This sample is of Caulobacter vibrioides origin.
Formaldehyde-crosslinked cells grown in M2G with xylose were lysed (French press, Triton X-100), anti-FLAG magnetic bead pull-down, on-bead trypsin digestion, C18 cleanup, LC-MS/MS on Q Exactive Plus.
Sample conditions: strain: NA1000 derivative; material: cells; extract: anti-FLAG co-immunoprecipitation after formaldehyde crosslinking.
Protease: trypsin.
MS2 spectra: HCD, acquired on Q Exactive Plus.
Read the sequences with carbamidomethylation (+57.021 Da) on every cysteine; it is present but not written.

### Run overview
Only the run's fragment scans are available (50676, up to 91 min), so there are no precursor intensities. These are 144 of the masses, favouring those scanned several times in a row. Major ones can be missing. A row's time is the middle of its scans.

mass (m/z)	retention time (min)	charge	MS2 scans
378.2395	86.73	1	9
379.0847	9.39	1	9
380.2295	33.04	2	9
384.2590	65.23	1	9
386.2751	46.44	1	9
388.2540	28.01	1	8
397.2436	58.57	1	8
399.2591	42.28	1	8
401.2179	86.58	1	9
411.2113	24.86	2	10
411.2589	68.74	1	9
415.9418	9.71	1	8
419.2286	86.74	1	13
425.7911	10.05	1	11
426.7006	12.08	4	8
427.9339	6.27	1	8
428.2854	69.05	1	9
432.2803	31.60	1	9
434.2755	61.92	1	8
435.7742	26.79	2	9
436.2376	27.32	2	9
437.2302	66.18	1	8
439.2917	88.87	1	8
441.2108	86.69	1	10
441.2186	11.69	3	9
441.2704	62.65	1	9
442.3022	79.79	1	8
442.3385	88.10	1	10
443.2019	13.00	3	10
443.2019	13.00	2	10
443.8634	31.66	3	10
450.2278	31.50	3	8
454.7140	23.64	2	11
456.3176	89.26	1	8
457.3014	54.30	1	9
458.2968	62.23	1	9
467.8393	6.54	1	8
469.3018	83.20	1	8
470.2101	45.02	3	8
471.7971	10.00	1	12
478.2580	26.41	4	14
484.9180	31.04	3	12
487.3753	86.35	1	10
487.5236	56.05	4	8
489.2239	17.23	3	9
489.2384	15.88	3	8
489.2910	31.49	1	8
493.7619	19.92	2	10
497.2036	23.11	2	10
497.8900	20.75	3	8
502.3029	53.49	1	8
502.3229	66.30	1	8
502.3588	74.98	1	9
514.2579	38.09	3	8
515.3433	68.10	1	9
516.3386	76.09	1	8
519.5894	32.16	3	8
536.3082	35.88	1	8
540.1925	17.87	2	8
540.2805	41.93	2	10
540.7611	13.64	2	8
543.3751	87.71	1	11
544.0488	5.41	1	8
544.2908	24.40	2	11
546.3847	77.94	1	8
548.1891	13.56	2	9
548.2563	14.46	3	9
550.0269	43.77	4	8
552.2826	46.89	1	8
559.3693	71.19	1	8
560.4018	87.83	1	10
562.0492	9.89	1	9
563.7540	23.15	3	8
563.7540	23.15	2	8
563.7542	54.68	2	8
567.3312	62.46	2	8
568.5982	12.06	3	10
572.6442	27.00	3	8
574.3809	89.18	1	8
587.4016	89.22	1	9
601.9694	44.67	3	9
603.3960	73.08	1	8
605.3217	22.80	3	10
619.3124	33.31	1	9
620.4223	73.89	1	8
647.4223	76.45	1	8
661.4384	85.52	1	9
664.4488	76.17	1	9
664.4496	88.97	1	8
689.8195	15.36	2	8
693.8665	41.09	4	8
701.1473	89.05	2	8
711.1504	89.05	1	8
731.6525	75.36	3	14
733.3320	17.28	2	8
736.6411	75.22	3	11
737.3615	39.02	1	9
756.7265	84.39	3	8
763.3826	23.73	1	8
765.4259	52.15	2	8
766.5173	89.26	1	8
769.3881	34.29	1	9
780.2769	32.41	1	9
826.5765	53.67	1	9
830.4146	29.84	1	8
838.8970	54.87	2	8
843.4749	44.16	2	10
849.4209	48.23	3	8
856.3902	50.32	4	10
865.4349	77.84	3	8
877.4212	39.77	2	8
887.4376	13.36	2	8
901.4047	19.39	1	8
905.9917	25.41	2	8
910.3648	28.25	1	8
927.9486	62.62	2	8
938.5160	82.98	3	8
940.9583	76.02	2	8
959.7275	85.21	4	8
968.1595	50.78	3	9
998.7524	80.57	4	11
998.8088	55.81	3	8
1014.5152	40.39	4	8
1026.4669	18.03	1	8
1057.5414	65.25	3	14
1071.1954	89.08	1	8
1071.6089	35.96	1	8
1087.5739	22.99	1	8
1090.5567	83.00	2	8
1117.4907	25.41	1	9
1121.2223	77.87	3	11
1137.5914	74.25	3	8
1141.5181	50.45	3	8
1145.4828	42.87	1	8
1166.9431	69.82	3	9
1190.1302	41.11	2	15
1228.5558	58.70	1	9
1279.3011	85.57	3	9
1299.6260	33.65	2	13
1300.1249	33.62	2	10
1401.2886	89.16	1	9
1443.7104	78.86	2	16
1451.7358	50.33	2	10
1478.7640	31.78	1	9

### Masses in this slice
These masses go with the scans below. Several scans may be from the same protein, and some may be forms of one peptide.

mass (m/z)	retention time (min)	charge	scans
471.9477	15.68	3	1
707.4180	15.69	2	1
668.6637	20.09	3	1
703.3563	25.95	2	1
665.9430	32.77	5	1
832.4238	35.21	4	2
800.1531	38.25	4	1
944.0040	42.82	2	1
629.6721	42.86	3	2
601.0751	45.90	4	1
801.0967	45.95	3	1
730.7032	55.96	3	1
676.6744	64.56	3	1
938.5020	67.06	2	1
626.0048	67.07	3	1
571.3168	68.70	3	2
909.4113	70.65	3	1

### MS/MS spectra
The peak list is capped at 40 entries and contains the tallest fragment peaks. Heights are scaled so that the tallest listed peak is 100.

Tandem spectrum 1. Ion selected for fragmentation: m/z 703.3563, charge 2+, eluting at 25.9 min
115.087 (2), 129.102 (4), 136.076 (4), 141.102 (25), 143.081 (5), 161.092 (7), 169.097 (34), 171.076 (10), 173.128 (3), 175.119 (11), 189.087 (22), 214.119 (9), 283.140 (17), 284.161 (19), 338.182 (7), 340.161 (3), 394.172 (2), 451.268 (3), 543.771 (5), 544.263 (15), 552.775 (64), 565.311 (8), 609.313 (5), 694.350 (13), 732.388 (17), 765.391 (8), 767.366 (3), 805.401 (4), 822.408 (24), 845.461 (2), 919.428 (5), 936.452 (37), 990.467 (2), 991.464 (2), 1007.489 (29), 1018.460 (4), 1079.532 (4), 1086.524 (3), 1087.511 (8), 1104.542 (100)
Peaks accounted for: y1 +R at 175.119, y2 +Y at 338.182, y3 +I at 451.268, y4 +N at 565.311, y5 +E at 694.350, y6 +A at 765.391, y7 +G at 822.408, y8 +N at 936.452, y9 +A at 1007.489, y10 +P at 1104.542, y10 2+ at 552.775, y11 2+ +I at 609.313, b2 +TS at 189.087, y8-NH3 at 919.428, y9-NH3 at 990.467, y10-H2O at 1086.524, y10-NH3 at 1087.511, y10-H2O 2+ at 543.771, y10-NH3 2+ at 544.263, b2-H2O at 171.076, b3-H2O at 284.161, a2 at 161.092, int(PA-CO) at 141.102, int(PA) at 169.097, int(PAN) at 283.140, int(PANG) at 340.161, Imm-Y at 136.076, y9-NH3 M+1 at 991.464
ID: TSIPANGAENIYR
Posterior probability: 99%
Protein: Salicylate hydroxylase (CCNA_00539, A0A0H3C627)

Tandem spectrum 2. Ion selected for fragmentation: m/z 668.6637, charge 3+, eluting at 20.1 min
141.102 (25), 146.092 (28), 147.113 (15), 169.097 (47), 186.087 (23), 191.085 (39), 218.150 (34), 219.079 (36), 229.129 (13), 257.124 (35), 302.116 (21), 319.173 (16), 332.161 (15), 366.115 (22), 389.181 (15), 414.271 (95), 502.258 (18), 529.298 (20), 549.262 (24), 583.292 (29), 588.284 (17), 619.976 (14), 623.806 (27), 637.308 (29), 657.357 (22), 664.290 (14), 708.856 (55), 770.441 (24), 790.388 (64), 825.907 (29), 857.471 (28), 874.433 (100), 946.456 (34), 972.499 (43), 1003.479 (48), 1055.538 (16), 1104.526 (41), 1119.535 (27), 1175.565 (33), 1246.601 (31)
Peaks accounted for: y3 +GSR at 319.173, y5 +TE at 549.262, y6 +D at 664.290, y9 +PGK at 946.456, y10 +G at 1003.479, y11 +T at 1104.526, y12 +A at 1175.565, y13 +A at 1246.601, y13 2+ at 623.806, y15 2+ +GL at 708.856, y16 2+ +Y at 790.388, y17 2+ +A at 825.907, y18 2+ +P at 874.433, y18 3+ at 583.292, b3 +AGQ at 257.124, a3 at 229.129, int(PA-CO) at 141.102, int(PA) at 169.097, int(GQ) at 186.087, int(PAY) at 332.161, int(PAYG) at 389.181
ID: AGQPAYGLAATGPGKDTEGSR
Posterior probability: 99%
Protein: Salicylate hydroxylase (CCNA_00539, A0A0H3C627)
Probably mixed in: M(ox)AM(ox)DSLQDPVAK (2+, m/z 669.31): y1 at 147.113, y2 at 218.150, b2 at 219.079, b3 at 366.115, y4 at 414.271, y5 at 529.298, y6 at 657.357, y7 at 770.441, y8 at 857.471, y9 at 972.499, y10 at 1119.535

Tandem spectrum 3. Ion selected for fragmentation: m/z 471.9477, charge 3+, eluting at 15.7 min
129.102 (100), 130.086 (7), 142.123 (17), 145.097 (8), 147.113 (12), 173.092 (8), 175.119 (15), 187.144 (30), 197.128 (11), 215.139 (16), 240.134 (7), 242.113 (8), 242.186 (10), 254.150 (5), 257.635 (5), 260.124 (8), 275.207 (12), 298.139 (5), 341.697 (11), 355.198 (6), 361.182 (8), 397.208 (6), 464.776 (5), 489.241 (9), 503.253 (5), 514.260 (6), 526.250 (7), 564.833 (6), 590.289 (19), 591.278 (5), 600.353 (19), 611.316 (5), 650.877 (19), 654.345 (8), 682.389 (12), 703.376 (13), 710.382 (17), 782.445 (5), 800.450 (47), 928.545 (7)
Peaks accounted for: y1 +K at 147.113, y2 +K at 275.207, y7 at 800.450, y8 +K at 928.545, y8 2+ at 464.776, y10 2+ +SL at 564.833, y11 2+ +A at 600.353, y12 2+ +T at 650.877, b2 +IT at 215.139, y1-H2O at 129.102, y1-NH3 at 130.086, y7-H2O at 782.445, b2-H2O at 197.128, b4-H2O at 355.198, a2 at 187.144, int(TAS-H2O) at 242.113, int(TAS) at 260.124, int(PAE) at 298.139, int(PAEV) at 397.208, int(PAEVE) at 526.250, int(PAEVEK) at 654.345
ID: ITASLKPAEVEKK
Posterior probability: 99%
Protein: Large ribosomal subunit protein uL13 (rplM, A0A0H3C7X8)
Probably mixed in: LERDPVITQADR (3+, m/z 471.59): y1 at 175.119, y3 at 361.182, y4 at 489.241, b4 at 514.260, y5 at 590.289, b5 at 611.316, y6 at 703.376, b6 at 710.382

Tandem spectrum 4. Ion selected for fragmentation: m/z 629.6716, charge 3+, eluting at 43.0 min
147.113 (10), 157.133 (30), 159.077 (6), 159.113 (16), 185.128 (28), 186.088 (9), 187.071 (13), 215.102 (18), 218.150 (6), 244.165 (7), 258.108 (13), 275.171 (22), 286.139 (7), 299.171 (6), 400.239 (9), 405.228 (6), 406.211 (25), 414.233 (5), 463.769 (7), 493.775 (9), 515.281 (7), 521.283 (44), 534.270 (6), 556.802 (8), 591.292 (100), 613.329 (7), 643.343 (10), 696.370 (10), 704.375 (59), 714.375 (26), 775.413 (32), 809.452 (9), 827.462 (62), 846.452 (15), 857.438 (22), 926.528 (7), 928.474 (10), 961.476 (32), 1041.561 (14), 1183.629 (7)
Peaks accounted for: y1 +K at 147.113, y2 +A at 218.150, y3 +G at 275.171, y4 +M at 406.211, y5 +Q at 534.270, y6 +G at 591.292, y7 +I at 704.375, y8 +A at 775.413, y9 +A at 846.452, y10 +D at 961.476, b2 +LA at 185.128, b7 at 613.329, b8 +T at 714.375, b9 +L at 827.462, b9 2+ at 414.233, b10 +V at 926.528, b10 2+ at 463.769, b11 +D at 1041.561, b11 2+ at 521.283, b12 2+ +A at 556.802, b13 +A at 1183.629, b8-H2O at 696.370, b9-H2O at 809.452, b9-H2O 2+ at 405.228, a2 at 157.133, int(DA-CO) at 159.077, int(GQ) at 186.088, int(DA) at 187.071, int(VD) at 215.102, int(DAA) at 258.108, int(VDA) at 286.139, int(IGQ) at 299.171
ID: LAGAKGDTLVDAAIGQMGAK
Posterior probability: 99%
Protein: ATP synthase subunit b (atpF, Q9AB66)

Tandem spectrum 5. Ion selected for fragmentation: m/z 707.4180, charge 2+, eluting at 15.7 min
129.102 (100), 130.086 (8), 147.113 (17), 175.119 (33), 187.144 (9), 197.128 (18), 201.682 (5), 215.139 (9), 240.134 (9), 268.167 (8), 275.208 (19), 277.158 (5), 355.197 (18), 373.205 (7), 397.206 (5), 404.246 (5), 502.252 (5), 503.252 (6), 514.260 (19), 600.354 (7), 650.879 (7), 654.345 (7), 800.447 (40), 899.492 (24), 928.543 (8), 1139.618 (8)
The same neutral mass as scan 3, in a different charge state and at about the same time. Recurring here: that scan's b2, y1, y2, y7, y8, y11 2+ and y12 2+.
Peaks accounted for: y1 +K at 147.113, y2 +K at 275.208, y3 +E at 404.246, y7 at 800.447, y8 +K at 928.543, y11 2+ +ASL at 600.354, y12 2+ +T at 650.879, b2 +IT at 215.139, b4 +AS at 373.205, b11 at 1139.618, y1-H2O at 129.102, y1-NH3 at 130.086, b2-H2O at 197.128, b3-H2O at 268.167, b4-H2O at 355.197, a2 at 187.144, int(PAEV) at 397.206, int(PAEVEK) at 654.345
ID: ITASLKPAEVEKK
Posterior probability: 99%
Protein: Large ribosomal subunit protein uL13 (rplM, A0A0H3C7X8)

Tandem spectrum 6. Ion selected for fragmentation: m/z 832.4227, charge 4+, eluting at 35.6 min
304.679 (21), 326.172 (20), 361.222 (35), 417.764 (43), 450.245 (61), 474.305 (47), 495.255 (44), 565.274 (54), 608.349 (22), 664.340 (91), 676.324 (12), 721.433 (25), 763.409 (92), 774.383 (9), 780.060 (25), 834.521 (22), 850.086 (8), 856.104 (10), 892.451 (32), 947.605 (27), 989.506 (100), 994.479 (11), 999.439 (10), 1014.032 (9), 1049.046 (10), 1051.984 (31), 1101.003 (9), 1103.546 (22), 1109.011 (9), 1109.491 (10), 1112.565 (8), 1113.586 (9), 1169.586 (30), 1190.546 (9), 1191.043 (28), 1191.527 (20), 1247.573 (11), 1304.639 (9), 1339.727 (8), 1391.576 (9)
Peaks accounted for: y4 at 450.245, y5 +D at 565.274, y6 +V at 664.340, y7 +V at 763.409, y8 +E at 892.451, y9 +P at 989.506, y9 2+ at 495.255, y10 +N at 1103.546, y18 2+ at 994.479, y19 2+ +N(deam) at 1051.984, y20 2+ +N at 1109.011, y21 2+ +Y at 1190.546, b5 at 608.349, b5 2+ at 304.679, b6 +L at 721.433, b6 2+ at 361.222, b7 +L at 834.521, b7 2+ at 417.764, b8 +I at 947.605, b8 2+ at 474.305, b11 +YNN(deam) at 1339.727, b19 2+ at 1112.565, b20 2+ +N at 1169.586, b20 3+ at 780.060, int(PEV) at 326.172
ID: KQLTHLLIYNN(deam)GEHPHQAQNPEVVDFAGR
Posterior probability: 95%
Protein: Large ribosomal subunit protein uL13 (rplM, A0A0H3C7X8)

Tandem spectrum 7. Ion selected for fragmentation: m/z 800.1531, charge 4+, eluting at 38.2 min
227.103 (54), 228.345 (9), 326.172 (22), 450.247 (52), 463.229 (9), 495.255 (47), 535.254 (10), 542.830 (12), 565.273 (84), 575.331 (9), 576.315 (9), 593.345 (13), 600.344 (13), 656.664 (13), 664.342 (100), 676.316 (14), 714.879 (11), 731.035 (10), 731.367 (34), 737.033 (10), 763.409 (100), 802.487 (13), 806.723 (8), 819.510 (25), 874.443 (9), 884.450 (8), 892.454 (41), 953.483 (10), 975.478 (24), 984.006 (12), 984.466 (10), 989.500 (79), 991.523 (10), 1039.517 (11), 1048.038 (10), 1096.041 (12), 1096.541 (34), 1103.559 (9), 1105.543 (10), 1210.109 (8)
Against scan 6, the neutral mass is about 129.08 Da lighter. Shared peaks include that scan's y4, y5, y6, y7, y8, y9, y9 2+ and y10. Shifted by that mass, divided by the ion's charge: that scan's b19 2+ to 1048.038 (b18 2+ here), b20 3+ to 737.033 (b19 3+ here).
Peaks accounted for: y4 at 450.247, y5 +D at 565.273, y6 +V at 664.342, y7 +V at 763.409, y8 +E at 892.454, y9 +P at 989.500, y9 2+ at 495.255, y10 +N at 1103.559, b5 at 593.345, b7 +LI at 819.510, b15 2+ at 884.450, b17 2+ +QA at 984.006, b18 2+ +Q at 1048.038, b19 3+ +N at 737.033, y8-H2O at 874.443, b3-NH3 at 326.172, b4-NH3 at 463.229, b5-H2O at 575.331, b5-NH3 at 576.315, b7-NH3 at 802.487, b17-NH3 2+ at 975.478, b18-NH3 2+ at 1039.517, b19-H2O 2+ at 1096.041, b19-NH3 2+ at 1096.541, int(PE) at 227.103, int(PHQAQN) at 676.316
ID: QLTHLLIYNNGEHPHQAQNPEVVDFAGR
Posterior probability: 90%
Protein: Large ribosomal subunit protein uL13 (rplM, A0A0H3C7X8)

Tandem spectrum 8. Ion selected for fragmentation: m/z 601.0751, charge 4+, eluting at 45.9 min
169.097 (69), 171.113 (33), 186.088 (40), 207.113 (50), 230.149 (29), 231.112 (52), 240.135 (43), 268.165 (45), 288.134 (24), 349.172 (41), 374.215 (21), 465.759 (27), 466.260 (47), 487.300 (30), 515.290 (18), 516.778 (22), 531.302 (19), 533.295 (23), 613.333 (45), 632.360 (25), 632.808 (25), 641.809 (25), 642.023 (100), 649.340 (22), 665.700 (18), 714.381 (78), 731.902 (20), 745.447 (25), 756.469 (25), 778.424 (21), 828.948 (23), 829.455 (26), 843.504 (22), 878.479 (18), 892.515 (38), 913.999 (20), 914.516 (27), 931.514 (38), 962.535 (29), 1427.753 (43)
Peaks accounted for: y3 +SDK at 349.172, y5 +AI at 533.295, y6 +V at 632.360, y7 +I at 745.447, y8 +F at 892.515, y9 2+ +H at 515.290, y13 at 1427.753, y13 2+ at 714.381, y14 2+ +K at 778.424, y15 2+ +T at 828.948, y16 2+ +V at 878.479, y17 2+ +A at 913.999, y18 2+ +P at 962.535, y18 3+ at 642.023, y19 3+ +A at 665.700, b3-H2O at 288.134, int(AP) at 169.097, int(AV) at 171.113, int(TK) at 230.149, int(APA) at 240.135, int(PAV) at 268.165, y15 2+ M+1 at 829.455
ID: ASFTAPAVTKPETAHFIVAISDK
Posterior probability: 99%
Protein: Salicylate hydroxylase (CCNA_00539, A0A0H3C627)

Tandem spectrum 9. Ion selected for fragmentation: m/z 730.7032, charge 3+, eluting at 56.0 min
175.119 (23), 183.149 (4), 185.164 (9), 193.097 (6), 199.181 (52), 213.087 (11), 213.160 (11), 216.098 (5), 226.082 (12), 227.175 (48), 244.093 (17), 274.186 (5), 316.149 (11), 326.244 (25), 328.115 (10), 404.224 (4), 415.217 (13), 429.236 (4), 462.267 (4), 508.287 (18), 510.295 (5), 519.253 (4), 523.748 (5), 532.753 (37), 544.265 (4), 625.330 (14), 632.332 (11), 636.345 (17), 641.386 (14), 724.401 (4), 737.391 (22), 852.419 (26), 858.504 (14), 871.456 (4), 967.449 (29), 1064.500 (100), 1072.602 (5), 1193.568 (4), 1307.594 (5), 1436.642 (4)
Peaks accounted for: y1 +R at 175.119, y2 +V at 274.186, y4 +SF at 508.287, y5 +Q at 636.345, y6 +T at 737.391, y7 +D at 852.419, y8 +D at 967.449, y9 +P at 1064.500, y9 2+ at 532.753, y11 +NE at 1307.594, y12 +E at 1436.642, b2 +LI at 227.175, b3 +V at 326.244, b6 +LSD at 641.386, y3-NH3 at 404.224, y9-H2O 2+ at 523.748, a2 at 199.181, int(IV-CO) at 185.164, int(PD) at 213.087, int(IV) at 213.160, int(QS) at 216.098, int(EN-H2O) at 226.082, int(EN) at 244.093, int(LSD) at 316.149, int(PDD) at 328.115, int(VLSD) at 415.217, int(LSDI) at 429.236
ID: LIVLSDIENEPDDTQSFVR
Posterior probability: 99%
Protein: Salicylate hydroxylase (CCNA_00539, A0A0H3C627)

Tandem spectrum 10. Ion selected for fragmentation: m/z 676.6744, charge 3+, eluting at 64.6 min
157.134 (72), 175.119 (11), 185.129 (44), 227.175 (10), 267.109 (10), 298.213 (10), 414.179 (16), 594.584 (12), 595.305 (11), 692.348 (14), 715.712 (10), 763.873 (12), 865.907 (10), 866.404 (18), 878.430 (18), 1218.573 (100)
Peaks accounted for: y1 +R at 175.119, y4 +WAY at 595.305, y5 +P at 692.348, y6 +W at 878.430, y10 at 1218.573, y14 2+ at 865.907, b2 +AL at 185.129, b3 +L at 298.213, a2 at 157.134, int(LL) at 227.175, int(EH) at 267.109, int(FEH) at 414.179, y14 2+ M+1 at 866.404
ID: ALLVFEHPAGDWPWAYR
Posterior probability: 90%
Protein: Aldose 1-epimerase (CCNA_03432, A0A0H3CCA0)

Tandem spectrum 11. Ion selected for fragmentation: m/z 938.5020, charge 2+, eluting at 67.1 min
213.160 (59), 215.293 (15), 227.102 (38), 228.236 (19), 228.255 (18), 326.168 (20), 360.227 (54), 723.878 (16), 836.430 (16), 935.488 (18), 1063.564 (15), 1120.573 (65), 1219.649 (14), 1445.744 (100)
Peaks accounted for: y8 at 836.430, y9 +V at 935.488, y11 +GA at 1063.564, y12 +G at 1120.573, y13 +V at 1219.649, y15 +PE at 1445.744, b2 +LV at 213.160, b3 +F at 360.227, int(PE) at 227.102
ID: LVFAPEVGGAVAAFTVDGR
Posterior probability: 90%
Protein: Aldose 1-epimerase (CCNA_03432, A0A0H3CCA0)

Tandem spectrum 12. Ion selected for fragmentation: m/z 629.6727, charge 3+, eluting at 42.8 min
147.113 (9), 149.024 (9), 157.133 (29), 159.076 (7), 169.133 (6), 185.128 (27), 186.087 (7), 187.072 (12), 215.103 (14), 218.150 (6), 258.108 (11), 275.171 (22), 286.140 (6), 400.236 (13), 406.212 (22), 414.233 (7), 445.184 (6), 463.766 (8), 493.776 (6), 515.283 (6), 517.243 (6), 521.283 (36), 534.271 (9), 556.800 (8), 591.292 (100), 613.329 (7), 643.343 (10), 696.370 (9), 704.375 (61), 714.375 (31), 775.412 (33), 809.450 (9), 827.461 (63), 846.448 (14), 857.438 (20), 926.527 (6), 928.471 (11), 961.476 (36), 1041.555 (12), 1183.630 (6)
Same precursor as scan 4 and at about the same time. The peaks in common include scan 4's y3, y4, y5, y6, y7, y8, y9 and y10.
Peaks accounted for: y1 +K at 147.113, y2 +A at 218.150, y3 +G at 275.171, y4 +M at 406.212, y5 +Q at 534.271, y6 +G at 591.292, y7 +I at 704.375, y8 +A at 775.412, y9 +A at 846.448, y10 +D at 961.476, b2 +LA at 185.128, b7 at 613.329, b8 +T at 714.375, b9 +L at 827.461, b9 2+ at 414.233, b10 +V at 926.527, b10 2+ at 463.766, b11 +D at 1041.555, b11 2+ at 521.283, b12 2+ +A at 556.800, b13 +A at 1183.630, y5-NH3 at 517.243, b8-H2O at 696.370, b9-H2O at 809.450, a2 at 157.133, int(DA-CO) at 159.076, int(GQ) at 186.087, int(DA) at 187.072, int(VD) at 215.103, int(DAA) at 258.108, int(VDA) at 286.140
ID: LAGAKGDTLVDAAIGQMGAK
Posterior probability: 99%
Protein: ATP synthase subunit b (atpF, Q9AB66)

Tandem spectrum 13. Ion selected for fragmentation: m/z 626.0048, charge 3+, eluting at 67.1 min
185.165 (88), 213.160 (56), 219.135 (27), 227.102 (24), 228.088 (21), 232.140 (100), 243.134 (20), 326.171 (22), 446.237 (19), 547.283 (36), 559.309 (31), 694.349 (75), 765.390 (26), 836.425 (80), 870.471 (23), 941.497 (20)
Peaks accounted for: y2 +GR at 232.140, y4 +VD at 446.237, y5 +T at 547.283, y6 +F at 694.349, y7 +A at 765.390, y8 +A at 836.425, b2 +LV at 213.160, b9 at 870.471, a2 at 185.165, int(PE) at 227.102, int(PEV) at 326.171
ID: LVFAPEVGGAVAAFTVDGR
Posterior probability: 99%
Protein: Aldose 1-epimerase (CCNA_03432, A0A0H3CCA0)

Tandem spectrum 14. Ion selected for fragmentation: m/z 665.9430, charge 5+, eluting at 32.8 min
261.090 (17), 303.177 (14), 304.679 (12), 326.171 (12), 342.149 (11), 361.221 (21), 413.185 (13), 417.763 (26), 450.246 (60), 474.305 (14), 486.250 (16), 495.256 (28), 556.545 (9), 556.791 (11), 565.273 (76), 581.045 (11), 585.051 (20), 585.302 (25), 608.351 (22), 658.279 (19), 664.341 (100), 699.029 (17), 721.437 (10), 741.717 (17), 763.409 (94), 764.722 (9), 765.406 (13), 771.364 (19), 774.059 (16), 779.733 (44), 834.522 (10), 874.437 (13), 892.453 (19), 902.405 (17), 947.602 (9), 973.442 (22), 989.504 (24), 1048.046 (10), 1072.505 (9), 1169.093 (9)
Against scan 6, this peptide measures about 0.98 Da lighter. Shared peaks include scan 6's b8 2+, y4, y5, y6, y7, y8, y9 and y9 2+. Moved by the same mass, divided by the ion's charge: scan 6's b20 2+ to 1169.093, b20 3+ to 779.733.
Peaks accounted for: y3 +AGR at 303.177, y4 +F at 450.246, y5 +D at 565.273, y6 +V at 664.341, y7 +V at 763.409, y8 +E at 892.453, y9 +P at 989.504, y9 2+ at 495.256, b5 at 608.351, b5 2+ at 304.679, b6 +L at 721.437, b6 2+ at 361.221, b7 +L at 834.522, b7 2+ at 417.763, b8 +I at 947.602, b8 2+ at 474.305, b18 2+ at 1048.046, b18 3+ at 699.029, b19 3+ +Q at 741.717, b20 2+ +N at 1169.093, b20 3+ at 779.733, y8-H2O at 874.437, y9-H2O 2+ at 486.250, int(PEV) at 326.171
ID: KQLTHLLIYNNGEHPHQAQNPEVVDFAGR
Posterior probability: 90%
Protein: Large ribosomal subunit protein uL13 (rplM, A0A0H3C7X8)

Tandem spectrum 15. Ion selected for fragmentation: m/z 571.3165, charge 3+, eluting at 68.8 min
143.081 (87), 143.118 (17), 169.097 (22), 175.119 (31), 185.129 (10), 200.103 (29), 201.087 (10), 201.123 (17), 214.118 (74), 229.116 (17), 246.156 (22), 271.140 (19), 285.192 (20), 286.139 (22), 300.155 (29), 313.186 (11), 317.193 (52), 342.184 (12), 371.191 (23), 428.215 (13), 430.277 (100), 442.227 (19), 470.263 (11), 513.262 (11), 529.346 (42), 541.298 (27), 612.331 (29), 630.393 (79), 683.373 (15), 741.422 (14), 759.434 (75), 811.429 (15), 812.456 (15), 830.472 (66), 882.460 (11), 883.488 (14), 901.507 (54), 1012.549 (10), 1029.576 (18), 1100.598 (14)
Peaks accounted for: y1 +R at 175.119, y2 +A at 246.156, y3 +A at 317.193, y4 +L at 430.277, y5 +V at 529.346, y6 +T at 630.393, y7 +E at 759.434, y8 +A at 830.472, y9 +A at 901.507, y10 +Q at 1029.576, y11 +A at 1100.598, b2 +AA at 143.081, b3 +A at 214.118, b4 +V at 313.186, b5 +D at 428.215, b6 +L at 541.298, b7 +A at 612.331, b8 +A at 683.373, b9 +Q at 811.429, b10 +A at 882.460, y7-H2O at 741.422, y8-H2O at 812.456, y10-NH3 at 1012.549, a4 at 285.192, int(LA) at 185.129, int(AQ) at 200.103, int(AE) at 201.087, int(TV) at 201.123, int(DL) at 229.116, int(AAQ) at 271.140, int(AVD) at 286.139, int(DLA) at 300.155, int(DLAA) at 371.191
ID: AAAVDLAAQAAETVLAAR
Posterior probability: 99%
Protein: ATP synthase subunit b (atpF, Q9AB66)

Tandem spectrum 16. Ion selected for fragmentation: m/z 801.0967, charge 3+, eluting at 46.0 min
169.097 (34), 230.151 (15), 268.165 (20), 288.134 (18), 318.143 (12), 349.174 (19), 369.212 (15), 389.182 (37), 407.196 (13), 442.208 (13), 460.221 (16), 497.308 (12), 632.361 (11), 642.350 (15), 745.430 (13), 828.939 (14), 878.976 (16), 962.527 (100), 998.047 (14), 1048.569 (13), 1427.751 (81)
The same neutral mass as scan 8, at another charge and at about the same time. Recurring here: scan 8's y3, y6, y13 and y18 2+.
Peaks accounted for: y3 +SDK at 349.174, y6 +VAI at 632.361, y13 at 1427.751, y18 2+ at 962.527, y19 2+ +A at 998.047, y20 2+ +T at 1048.569, b4 at 407.196, b3-H2O at 288.134, b4-H2O at 389.182, b5-H2O at 460.221, int(AP) at 169.097, int(TK) at 230.151, int(PAV) at 268.165, int(PAVT) at 369.212, int(PAVTK) at 497.308
ID: ASFTAPAVTKPETAHFIVAISDK
Posterior probability: 90%
Protein: Salicylate hydroxylase (CCNA_00539, A0A0H3C627)

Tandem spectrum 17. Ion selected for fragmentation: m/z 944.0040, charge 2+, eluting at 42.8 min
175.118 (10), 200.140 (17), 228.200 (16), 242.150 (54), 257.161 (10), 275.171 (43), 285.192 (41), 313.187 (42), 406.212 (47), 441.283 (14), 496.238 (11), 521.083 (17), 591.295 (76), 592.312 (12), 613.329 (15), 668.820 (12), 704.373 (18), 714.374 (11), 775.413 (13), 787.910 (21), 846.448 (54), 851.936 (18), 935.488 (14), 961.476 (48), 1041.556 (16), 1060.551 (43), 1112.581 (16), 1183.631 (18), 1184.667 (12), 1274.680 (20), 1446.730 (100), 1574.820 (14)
Same neutral mass as scan 4, in a different charge state and at about the same time. Recurring here: that scan's b13, y3, y4, y6, y7, y8, y9 and y10.
Peaks accounted for: y3 +GAK at 275.171, y4 +M at 406.212, y6 +GQ at 591.295, y7 +I at 704.373, y8 +A at 775.413, y9 +A at 846.448, y10 +D at 961.476, y11 +V at 1060.551, y13 +TL at 1274.680, y15 +GD at 1446.730, y16 +K at 1574.820, y16 2+ at 787.910, y18 2+ +GA at 851.936, b3 +LAG at 242.150, b4 +A at 313.187, b5 +K at 441.283, b7 +GD at 613.329, b8 +T at 714.374, b11 +LVD at 1041.556, b12 +A at 1112.581, b13 +A at 1183.631, b13 2+ at 592.312, y2-H2O at 200.140, y3-H2O at 257.161, a4 at 285.192, precursor-NH3 2+ at 935.488
ID: LAGAKGDTLVDAAIGQMGAK
Posterior probability: 99%
Protein: ATP synthase subunit b (atpF, Q9AB66)

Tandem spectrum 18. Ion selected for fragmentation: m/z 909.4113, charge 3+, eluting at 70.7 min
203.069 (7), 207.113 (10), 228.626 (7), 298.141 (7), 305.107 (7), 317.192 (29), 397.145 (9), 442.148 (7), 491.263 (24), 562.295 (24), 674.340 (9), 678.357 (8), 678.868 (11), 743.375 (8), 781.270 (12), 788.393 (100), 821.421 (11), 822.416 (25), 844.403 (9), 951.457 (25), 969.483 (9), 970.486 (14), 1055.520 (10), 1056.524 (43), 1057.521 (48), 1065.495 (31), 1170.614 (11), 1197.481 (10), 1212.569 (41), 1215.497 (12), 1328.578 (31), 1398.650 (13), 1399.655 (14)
Peaks accounted for: y4 at 491.263, y5 +A at 562.295, y7 +PE at 788.393, y8 +Y at 951.457, y9 +N at 1065.495, y10 +F at 1212.569, y11 +W at 1398.650, b4 at 397.145, b8 at 781.270, b12 at 1215.497, b13 +L at 1328.578, b12-H2O at 1197.481, int(PEA) at 298.141, y11 M+1 at 1399.655
ID: GSHDPDGDSLSFLWFNYPEAGTWK
Posterior probability: 90%
Protein: Salicylate hydroxylase (CCNA_00539, A0A0H3C627)

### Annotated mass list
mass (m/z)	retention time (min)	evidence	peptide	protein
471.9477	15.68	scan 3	ITASLKPAEVEKK	rplM
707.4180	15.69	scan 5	ITASLKPAEVEKK	rplM
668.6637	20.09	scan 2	AGQPAYGLAATGPGKDTEGSR	Salicylate hydroxylase (A0A0H3C627)
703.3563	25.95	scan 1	TSIPANGAENIYR	Salicylate hydroxylase (A0A0H3C627)
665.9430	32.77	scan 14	KQLTHLLIYNNGEHPHQAQNPEVVDFAGR	rplM
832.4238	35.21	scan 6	KQLTHLLIYNN(deam)GEHPHQAQNPEVVDFAGR	rplM
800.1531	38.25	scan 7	QLTHLLIYNNGEHPHQAQNPEVVDFAGR	rplM
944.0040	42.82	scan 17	LAGAKGDTLVDAAIGQMGAK	atpF
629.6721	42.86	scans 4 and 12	LAGAKGDTLVDAAIGQMGAK	atpF
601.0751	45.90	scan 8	ASFTAPAVTKPETAHFIVAISDK	Salicylate hydroxylase (A0A0H3C627)
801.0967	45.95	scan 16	ASFTAPAVTKPETAHFIVAISDK	Salicylate hydroxylase (A0A0H3C627)
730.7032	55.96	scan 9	LIVLSDIENEPDDTQSFVR	Salicylate hydroxylase (A0A0H3C627)
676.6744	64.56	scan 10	ALLVFEHPAGDWPWAYR	Aldose 1-epimerase (A0A0H3CCA0)
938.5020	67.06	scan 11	LVFAPEVGGAVAAFTVDGR	Aldose 1-epimerase (A0A0H3CCA0)
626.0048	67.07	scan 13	LVFAPEVGGAVAAFTVDGR	Aldose 1-epimerase (A0A0H3CCA0)
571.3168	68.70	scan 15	AAAVDLAAQAAETVLAAR	atpF
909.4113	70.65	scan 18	GSHDPDGDSLSFLWFNYPEAGTWK	Salicylate hydroxylase (A0A0H3C627)

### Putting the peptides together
- Scans 1, 2, 8, 9, 16 and 18: 5 peptides of Salicylate hydroxylase (CCNA_00539, A0A0H3C627). These scans cover residues 36-54, 117-137 and 408-467 of its 486 residues.
- Scans 3, 5, 6, 7 and 14: 3 peptides of Large ribosomal subunit protein uL13 (rplM, A0A0H3C7X8). These scans cover residues 4-16 and 121-149 of its 157 residues.
- Scans 4, 12, 15 and 17: 2 peptides of ATP synthase subunit b (atpF, Q9AB66). These scans cover residues 130-167 of its 169 residues.
- Scans 10, 11 and 13: 2 peptides of Aldose 1-epimerase (CCNA_03432, A0A0H3CCA0). These scans cover residues 11-29 and 101-117 of its 281 residues.